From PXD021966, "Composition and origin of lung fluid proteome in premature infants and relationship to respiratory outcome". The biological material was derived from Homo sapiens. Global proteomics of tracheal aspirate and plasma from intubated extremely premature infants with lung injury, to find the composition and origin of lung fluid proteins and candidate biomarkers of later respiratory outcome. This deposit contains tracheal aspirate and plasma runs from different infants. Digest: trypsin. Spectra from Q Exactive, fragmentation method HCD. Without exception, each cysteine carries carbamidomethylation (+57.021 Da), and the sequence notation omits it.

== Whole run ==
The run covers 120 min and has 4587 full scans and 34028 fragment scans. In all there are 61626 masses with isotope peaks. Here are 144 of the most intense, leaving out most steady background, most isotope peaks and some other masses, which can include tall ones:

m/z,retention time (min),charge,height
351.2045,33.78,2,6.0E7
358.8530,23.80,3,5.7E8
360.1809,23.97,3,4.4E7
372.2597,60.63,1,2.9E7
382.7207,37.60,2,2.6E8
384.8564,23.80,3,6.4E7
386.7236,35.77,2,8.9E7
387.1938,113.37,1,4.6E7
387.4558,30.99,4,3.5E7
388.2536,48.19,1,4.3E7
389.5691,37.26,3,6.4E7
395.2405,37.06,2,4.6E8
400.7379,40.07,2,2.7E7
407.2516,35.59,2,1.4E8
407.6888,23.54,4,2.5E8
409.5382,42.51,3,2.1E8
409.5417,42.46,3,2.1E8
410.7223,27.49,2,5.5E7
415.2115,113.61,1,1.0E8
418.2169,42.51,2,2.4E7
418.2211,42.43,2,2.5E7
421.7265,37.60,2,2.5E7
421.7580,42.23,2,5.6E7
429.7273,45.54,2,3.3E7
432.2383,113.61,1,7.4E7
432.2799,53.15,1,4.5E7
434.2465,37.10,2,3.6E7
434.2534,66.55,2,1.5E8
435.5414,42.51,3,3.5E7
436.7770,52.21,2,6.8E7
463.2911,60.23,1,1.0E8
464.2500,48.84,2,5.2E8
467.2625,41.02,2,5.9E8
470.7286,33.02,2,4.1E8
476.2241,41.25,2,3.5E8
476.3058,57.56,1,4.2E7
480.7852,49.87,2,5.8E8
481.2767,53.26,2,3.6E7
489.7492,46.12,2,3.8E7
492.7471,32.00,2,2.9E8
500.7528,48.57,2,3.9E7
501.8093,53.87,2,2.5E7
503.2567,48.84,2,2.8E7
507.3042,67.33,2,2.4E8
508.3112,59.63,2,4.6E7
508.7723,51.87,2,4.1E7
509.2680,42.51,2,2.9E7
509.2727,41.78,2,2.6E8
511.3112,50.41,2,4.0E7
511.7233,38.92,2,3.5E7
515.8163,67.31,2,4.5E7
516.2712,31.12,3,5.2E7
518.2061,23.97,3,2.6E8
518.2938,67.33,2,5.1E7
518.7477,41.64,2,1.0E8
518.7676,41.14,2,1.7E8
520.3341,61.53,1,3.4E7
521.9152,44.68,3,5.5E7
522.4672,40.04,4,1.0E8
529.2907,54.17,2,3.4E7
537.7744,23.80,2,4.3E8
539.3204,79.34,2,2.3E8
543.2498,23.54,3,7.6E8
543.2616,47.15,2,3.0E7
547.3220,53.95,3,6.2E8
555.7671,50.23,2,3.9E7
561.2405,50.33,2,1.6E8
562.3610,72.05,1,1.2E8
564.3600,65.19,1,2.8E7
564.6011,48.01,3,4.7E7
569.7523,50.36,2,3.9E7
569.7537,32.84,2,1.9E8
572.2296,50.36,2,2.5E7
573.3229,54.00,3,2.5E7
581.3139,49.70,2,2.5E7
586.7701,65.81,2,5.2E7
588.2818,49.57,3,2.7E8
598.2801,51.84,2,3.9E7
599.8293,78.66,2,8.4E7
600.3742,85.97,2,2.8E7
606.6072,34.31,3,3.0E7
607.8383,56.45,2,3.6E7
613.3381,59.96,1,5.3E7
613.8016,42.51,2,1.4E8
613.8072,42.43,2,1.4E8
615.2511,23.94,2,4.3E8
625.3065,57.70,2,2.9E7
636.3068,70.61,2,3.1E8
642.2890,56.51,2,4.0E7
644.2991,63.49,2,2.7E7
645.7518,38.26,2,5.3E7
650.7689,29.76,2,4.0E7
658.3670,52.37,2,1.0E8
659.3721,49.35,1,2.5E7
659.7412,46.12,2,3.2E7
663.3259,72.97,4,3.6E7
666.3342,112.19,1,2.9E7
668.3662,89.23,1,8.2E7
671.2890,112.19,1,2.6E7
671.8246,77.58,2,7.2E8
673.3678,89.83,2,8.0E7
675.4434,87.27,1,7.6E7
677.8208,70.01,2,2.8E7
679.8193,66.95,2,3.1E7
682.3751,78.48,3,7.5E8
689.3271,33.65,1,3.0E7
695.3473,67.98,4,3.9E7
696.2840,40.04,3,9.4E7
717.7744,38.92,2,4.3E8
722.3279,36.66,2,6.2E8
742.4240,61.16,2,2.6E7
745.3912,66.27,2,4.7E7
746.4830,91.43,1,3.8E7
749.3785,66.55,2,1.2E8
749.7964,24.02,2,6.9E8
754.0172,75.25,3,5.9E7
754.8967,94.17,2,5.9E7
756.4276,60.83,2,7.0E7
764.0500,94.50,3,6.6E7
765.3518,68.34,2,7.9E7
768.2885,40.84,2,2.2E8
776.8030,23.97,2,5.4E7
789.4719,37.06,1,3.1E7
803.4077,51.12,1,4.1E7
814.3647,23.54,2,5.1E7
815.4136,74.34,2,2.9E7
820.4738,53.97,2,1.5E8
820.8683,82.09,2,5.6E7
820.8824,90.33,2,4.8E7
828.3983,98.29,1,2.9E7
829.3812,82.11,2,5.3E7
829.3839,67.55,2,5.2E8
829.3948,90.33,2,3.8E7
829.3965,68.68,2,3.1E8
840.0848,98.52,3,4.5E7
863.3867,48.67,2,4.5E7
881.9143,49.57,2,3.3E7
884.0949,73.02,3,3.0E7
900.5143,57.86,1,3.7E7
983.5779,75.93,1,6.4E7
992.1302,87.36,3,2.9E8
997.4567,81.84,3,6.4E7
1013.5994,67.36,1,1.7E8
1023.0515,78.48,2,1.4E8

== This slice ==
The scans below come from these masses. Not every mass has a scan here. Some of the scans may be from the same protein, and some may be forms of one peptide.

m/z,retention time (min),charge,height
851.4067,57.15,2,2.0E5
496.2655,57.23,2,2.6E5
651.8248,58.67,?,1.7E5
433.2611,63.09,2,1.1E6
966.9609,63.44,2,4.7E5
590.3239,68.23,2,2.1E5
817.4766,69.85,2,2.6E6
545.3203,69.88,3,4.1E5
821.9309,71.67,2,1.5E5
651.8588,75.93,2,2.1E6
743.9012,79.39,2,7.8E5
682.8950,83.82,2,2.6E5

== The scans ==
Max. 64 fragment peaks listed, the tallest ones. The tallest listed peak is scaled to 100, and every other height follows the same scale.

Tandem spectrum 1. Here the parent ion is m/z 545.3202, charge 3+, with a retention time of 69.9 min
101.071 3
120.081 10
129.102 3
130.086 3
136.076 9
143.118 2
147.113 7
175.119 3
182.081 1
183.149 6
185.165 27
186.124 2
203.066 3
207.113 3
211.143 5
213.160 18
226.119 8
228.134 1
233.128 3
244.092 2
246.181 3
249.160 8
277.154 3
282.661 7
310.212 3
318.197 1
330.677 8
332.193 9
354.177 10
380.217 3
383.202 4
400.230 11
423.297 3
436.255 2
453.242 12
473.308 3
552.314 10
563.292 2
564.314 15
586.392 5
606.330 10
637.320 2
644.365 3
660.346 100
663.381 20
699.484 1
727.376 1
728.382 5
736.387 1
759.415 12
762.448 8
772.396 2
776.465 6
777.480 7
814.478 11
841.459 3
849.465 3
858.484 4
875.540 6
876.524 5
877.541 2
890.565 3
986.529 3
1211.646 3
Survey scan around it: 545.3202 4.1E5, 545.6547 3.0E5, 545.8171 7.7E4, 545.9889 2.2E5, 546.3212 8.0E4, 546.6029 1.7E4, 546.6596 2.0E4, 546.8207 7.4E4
Hits:
* VLPIPQQVVPYPQR - 99%
Protein: Beta-casein (CSN2, P05814)
Peak annotations:
immonium Q	101.071
immonium Y	136.076
y1	175.119
internal LP-CO	183.149
a2	185.165
internal LP	211.143
b2	213.160
internal PQ	226.119
internal QV	228.134
b3	310.212
y5++	330.677
internal PQQ	354.177
y3-NH3	383.202
y3	400.230
b4	423.297
internal PIPQ	436.255
internal PQQV	453.242
internal PQQVV	552.314
y4	563.292
internal PIPQQ	564.314
y10++	606.330
y5	660.346
internal PIPQQV	663.381
y6	759.415
b7	776.465
y7-NH3	841.459
y7	858.484
b8	875.540
y10	1211.646

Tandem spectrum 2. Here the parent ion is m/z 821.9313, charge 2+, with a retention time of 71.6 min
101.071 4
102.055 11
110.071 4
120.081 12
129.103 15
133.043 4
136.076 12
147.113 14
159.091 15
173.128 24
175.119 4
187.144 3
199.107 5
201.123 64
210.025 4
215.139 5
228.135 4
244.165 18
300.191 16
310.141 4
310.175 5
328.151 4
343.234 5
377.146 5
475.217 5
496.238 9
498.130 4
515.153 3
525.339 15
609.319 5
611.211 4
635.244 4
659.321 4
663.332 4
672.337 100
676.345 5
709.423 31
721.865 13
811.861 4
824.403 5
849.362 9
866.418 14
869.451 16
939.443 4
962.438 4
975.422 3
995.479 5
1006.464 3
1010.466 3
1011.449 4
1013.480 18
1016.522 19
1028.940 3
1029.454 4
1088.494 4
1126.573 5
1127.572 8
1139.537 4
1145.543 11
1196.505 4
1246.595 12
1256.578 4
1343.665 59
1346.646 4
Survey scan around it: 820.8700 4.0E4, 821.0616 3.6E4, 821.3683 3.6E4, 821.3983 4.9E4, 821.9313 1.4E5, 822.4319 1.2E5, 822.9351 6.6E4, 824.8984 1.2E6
Hits:
* SLVPTEFCPSPPALK - 99%
Protein: Complement component C7 (C7, P10643)
Peak annotations:
immonium E	102.055
immonium F	120.081
y1-H2O	129.103
immonium C(cam)	133.043
y1	147.113
a2	173.128
internal PT	199.107
b2	201.123
b3	300.191
internal PTE-H2O	310.141
internal PTE	328.151
internal PTEF	475.217
y5	525.339
b6-H2O	609.319
internal PTEFC	635.244
y12-H2O++	663.332
y12++	672.337
y7	709.423
y13++	721.865
y8	869.451
b9-H2O	1013.480
y9	1016.522
y12	1343.665

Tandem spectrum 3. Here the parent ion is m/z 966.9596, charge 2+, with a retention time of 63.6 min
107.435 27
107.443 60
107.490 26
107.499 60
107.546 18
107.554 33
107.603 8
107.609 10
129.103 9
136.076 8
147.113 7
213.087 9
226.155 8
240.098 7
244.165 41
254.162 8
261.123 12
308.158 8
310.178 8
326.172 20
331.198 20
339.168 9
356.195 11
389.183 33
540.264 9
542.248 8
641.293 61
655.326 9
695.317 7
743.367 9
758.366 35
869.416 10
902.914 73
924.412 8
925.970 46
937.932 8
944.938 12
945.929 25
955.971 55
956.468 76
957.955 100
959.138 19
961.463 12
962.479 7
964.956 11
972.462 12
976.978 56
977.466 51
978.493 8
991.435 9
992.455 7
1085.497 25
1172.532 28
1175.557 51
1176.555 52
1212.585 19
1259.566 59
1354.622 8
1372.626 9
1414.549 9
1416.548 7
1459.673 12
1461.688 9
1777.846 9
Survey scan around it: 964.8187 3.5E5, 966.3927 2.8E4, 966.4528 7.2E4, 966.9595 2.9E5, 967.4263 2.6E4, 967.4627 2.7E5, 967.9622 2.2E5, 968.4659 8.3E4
Hits:
* ETIESLSSSEESITEYK isolated at M+1 - 99%
Protein: Beta-casein (CSN2, P05814)
Peak annotations:
y1-H2O	129.103
immonium Y	136.076
y1	147.113
b2-H2O	213.087
y2	310.178
b3-H2O	326.172
y4	540.264
b5-H2O	542.248
b6-H2O	655.326
y7	869.416
p-NH3++	957.955
y9	1085.497
y10	1172.532
y11	1259.566
y12-H2O	1354.622
y12	1372.626
y13	1459.673

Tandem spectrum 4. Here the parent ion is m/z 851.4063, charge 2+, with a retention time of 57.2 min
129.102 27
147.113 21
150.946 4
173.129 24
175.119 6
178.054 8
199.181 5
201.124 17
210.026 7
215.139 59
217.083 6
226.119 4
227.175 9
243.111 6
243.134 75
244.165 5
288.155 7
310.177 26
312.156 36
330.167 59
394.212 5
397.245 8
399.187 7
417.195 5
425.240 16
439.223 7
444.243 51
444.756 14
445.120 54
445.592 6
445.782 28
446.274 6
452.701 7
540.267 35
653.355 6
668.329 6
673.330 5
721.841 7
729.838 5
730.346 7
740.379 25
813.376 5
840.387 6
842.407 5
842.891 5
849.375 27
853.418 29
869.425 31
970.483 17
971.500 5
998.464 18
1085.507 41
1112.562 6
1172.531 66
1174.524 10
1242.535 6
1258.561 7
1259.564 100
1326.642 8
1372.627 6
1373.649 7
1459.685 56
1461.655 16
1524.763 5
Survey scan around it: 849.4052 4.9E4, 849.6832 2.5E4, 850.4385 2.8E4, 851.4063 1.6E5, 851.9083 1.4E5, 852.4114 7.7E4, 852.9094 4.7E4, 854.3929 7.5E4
Hits:
* IESLSSSEESITEYK - 99%
Protein: Beta-casein (CSN2, P05814)
Peak annotations:
y1-H2O	129.102
y1	147.113
internal SL-CO	173.129
internal SL	201.124
a2	215.139
internal ES	217.083
b2	243.134
internal SLS	288.155
y2	310.177
b3-H2O	312.156
b3	330.167
internal ESLS	417.195
b4-H2O	425.240
y3	439.223
y4	540.267
y5	653.355
y13-NH3++	721.841
y13++	730.346
y6	740.379
p-H2O++	842.407
p-NH3++	842.891
y7	869.425
y8	998.464
y9	1085.507
y10	1172.531
y11-NH3	1242.535
y11	1259.564
y13	1459.685

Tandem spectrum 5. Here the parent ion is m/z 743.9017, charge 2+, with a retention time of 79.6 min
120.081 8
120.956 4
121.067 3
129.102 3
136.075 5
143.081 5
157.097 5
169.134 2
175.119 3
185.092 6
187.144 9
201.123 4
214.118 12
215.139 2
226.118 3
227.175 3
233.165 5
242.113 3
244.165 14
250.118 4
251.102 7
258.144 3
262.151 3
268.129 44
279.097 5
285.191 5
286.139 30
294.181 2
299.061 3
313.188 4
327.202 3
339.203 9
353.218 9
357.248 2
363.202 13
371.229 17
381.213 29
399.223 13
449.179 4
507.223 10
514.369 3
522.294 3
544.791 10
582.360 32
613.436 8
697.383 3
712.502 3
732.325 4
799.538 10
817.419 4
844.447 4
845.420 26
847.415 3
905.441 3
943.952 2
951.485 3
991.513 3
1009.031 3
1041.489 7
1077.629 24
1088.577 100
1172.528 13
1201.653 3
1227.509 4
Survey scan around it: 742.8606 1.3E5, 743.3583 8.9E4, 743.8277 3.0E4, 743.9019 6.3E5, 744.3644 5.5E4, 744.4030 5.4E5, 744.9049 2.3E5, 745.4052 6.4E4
Hits:
* SPTIPFFDPQIPK - 99%
Protein: Beta-casein (CSN2, P05814)
Peak annotations:
immonium F	120.081
y1-H2O	129.102
a2	157.097
b2	185.092
internal TI-CO	187.144
internal TI	215.139
internal PQ	226.118
y2	244.165
a3	258.144
b3-H2O	268.129
b3	286.139
internal PQI	339.203
y3	357.248
a4	371.229
b4-H2O	381.213
b4	399.223
internal PFFD	507.223
y9++	544.791
y5	582.360
y6	697.383
y7	844.447
b8	905.441
y8	991.513
y9	1088.577
y10	1201.653

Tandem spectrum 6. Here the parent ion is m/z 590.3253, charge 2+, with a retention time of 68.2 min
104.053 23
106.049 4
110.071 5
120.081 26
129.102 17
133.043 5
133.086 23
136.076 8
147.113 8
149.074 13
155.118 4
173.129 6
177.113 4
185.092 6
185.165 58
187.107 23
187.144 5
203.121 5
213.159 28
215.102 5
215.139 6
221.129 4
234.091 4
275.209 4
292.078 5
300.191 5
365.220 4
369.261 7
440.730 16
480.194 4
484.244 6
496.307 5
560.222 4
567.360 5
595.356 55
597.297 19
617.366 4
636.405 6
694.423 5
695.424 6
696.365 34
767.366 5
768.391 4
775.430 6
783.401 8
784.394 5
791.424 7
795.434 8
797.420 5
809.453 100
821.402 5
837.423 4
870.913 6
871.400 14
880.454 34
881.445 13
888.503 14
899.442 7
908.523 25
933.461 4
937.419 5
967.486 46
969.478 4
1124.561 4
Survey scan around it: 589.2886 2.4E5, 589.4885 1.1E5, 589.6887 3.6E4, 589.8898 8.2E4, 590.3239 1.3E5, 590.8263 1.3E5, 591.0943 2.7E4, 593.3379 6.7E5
Hits:
* VISPGFDVFAK - 99%
Protein: Complement C2 (C2, P06681)
Peak annotations:
immonium F	120.081
y1-H2O	129.102
y1	147.113
a2	185.165
b2	213.159
b3	300.191
y3	365.220
y8++	440.730
y9++	484.244
y7	783.401
b8-H2O	797.420
y8	880.454
y9	967.486

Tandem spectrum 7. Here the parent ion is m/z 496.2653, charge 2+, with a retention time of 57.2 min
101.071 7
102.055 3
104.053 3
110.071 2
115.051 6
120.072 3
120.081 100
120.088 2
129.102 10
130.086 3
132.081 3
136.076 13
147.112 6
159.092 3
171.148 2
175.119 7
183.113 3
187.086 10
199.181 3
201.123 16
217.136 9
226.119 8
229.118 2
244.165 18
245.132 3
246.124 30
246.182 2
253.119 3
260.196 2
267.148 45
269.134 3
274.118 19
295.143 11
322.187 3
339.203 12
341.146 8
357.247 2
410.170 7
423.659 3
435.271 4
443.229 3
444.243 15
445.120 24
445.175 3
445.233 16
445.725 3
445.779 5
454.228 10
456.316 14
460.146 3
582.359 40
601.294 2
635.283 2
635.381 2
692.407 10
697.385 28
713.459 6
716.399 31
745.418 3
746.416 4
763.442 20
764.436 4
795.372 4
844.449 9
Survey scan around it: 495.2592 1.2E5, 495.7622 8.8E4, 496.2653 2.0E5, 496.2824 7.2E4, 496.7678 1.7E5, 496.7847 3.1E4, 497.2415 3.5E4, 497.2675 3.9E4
Against scan 5, this peptide measures about 495.27 Da lighter. The peaks in common include scan 5's y2, y3, y5, y6 and y7. Moved by the same mass: that scan's b8 to 410.170 (b3 here).
Hits:
* FFDPQIPK - 99%
Protein: Beta-casein (CSN2, P05814)
Peak annotations:
immonium Q	101.071
immonium F	120.081
y1-H2O	129.102
y1-NH3	130.086
y1	147.112
internal PQ	226.119
y2	244.165
a2	267.148
b2	295.143
internal PQI	339.203
internal DPQ	341.146
y3	357.247
b3	410.170
internal DPQI	454.228
y5	582.359
b5	635.283
y6	697.385
y7	844.449

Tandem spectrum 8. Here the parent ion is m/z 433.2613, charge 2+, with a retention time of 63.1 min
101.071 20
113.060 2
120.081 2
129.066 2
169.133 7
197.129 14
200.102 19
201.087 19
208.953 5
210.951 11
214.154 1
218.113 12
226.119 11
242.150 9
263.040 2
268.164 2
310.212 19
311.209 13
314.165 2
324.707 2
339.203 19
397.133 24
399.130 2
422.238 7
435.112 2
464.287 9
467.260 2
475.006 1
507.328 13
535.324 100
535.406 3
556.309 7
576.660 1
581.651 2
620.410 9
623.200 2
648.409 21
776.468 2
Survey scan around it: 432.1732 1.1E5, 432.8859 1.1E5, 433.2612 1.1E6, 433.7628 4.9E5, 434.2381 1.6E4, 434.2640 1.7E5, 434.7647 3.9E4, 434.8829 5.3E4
Hits: none found

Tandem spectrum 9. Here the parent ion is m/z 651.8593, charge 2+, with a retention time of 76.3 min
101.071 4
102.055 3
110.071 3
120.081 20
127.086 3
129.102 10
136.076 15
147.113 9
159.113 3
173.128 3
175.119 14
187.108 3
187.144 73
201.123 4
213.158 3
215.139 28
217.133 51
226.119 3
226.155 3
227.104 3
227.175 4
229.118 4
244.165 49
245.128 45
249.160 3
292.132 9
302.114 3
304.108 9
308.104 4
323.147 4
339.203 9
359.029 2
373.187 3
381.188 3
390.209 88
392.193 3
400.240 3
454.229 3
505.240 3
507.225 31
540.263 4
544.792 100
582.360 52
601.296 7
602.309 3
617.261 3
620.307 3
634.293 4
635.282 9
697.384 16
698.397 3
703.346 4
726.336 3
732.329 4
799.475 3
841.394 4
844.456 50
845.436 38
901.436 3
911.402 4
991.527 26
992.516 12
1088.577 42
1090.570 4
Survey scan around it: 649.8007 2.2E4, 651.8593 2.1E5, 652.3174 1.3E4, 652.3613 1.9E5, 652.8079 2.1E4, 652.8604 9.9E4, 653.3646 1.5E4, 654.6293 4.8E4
Compared with scan 5, this peptide measures about 184.08 Da lighter. The peaks in common include scan 5's y2, y5, y6, y7, y8, y9 and y9++. Moved by the same mass: that scan's b4 to 215.139 (b2 here).
Hits:
* TIPFFDPQIPK - 99%
Protein: Beta-casein (CSN2, P05814)
Peak annotations:
immonium Q	101.071
immonium F	120.081
y1-H2O	129.102
y1	147.113
a2	187.144
b2	215.139
internal PF-CO	217.133
internal PQ	226.119
y2-H2O	226.155
y2	244.165
internal PF	245.128
internal PQI	339.203
internal DPQI	454.229
internal PFFD	507.225
y9++	544.792
y5	582.360
y6	697.384
b6-H2O	703.346
y7	844.456
y8	991.527
y9	1088.577

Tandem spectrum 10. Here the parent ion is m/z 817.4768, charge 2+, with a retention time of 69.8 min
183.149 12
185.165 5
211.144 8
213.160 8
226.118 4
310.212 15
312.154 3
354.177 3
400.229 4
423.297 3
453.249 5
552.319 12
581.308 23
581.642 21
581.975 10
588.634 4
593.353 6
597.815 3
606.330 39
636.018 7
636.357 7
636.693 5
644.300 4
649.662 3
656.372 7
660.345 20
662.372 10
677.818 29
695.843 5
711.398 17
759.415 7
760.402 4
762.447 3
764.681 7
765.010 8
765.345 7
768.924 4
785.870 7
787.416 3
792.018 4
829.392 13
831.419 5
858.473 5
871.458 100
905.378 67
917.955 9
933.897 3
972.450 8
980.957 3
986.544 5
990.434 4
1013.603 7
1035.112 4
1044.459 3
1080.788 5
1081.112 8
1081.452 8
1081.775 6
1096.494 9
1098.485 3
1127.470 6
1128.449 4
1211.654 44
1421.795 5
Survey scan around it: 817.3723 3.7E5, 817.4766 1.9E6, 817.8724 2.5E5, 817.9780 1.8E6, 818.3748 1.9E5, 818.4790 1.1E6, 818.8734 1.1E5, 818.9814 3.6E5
The same neutral mass as scan 1, at another charge and at about the same time. Shared peaks include that scan's b2, b3, b4, y3, y5, y6, y10 and y10++.
Hits:
* VLPIPQQVVPYPQR - 99%
Protein: Beta-casein (CSN2, P05814)
Peak annotations:
a2	185.165
b2	213.160
b3	310.212
internal PQQ	354.177
y3	400.229
b4	423.297
internal PQQV	453.249
y10-NH3++	597.815
y10++	606.330
y5	660.345
y12++	711.398
y6	759.415
y8	986.544
y10	1211.654
y12	1421.795

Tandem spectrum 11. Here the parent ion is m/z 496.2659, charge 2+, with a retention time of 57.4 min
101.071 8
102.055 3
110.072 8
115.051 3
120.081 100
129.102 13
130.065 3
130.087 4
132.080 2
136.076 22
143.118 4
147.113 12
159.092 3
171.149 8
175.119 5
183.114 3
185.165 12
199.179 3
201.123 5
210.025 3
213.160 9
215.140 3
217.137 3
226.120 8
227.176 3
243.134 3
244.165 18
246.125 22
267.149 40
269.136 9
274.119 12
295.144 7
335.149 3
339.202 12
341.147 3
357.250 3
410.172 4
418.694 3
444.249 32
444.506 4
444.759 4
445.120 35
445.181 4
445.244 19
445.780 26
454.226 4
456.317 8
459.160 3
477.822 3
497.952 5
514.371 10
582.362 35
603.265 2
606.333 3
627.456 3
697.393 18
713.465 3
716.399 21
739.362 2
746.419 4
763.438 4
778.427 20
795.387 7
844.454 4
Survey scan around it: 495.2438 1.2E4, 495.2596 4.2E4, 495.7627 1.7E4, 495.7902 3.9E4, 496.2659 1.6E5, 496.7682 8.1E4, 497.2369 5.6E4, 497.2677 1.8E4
Same precursor as scan 7 and at about the same time. Shared peaks include scan 7's b2, b3, y1, y2, y3, y5, y6 and y7.
Hits:
* FFDPQIPK - 99%
Protein: Beta-casein (CSN2, P05814)
Peak annotations:
immonium Q	101.071
immonium F	120.081
y1-H2O	129.102
y1-NH3	130.087
y1	147.113
y2	244.165
a2	267.149
b2	295.144
internal PQI	339.202
internal DPQ	341.147
y3	357.250
b3	410.172
internal DPQI	454.226
y5	582.362
y6	697.393
y7	844.454

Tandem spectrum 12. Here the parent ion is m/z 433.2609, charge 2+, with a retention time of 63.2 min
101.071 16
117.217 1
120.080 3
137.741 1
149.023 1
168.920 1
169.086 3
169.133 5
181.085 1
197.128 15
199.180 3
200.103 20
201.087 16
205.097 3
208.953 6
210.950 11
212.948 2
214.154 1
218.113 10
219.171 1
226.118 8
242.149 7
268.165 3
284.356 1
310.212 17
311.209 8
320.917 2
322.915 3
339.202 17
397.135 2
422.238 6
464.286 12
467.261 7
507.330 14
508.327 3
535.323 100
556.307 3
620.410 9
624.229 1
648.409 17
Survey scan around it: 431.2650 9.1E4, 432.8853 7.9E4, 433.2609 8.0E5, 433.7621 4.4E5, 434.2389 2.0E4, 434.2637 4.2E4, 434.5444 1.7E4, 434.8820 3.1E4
Hits: unknown

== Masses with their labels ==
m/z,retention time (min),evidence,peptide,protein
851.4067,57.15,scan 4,IESLSSSEESITEYK,CSN2
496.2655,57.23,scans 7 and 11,FFDPQIPK,CSN2
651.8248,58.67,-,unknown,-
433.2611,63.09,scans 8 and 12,unknown,-
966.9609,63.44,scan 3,ETIESLSSSEESITEYK isolated at M+1,CSN2
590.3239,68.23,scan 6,VISPGFDVFAK,C2
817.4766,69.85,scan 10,VLPIPQQVVPYPQR,CSN2
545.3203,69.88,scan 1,VLPIPQQVVPYPQR,CSN2
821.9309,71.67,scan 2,SLVPTEFCPSPPALK,C7
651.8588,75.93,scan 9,TIPFFDPQIPK,CSN2
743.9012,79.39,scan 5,SPTIPFFDPQIPK,CSN2
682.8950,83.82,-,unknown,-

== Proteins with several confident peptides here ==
- Scans 1, 3, 4, 5, 7, 9, 10 and 11: 6 peptides of Beta-casein (CSN2, P05814). These scans cover residues 17-33, 120-132 and 176-189 of its 226 residues.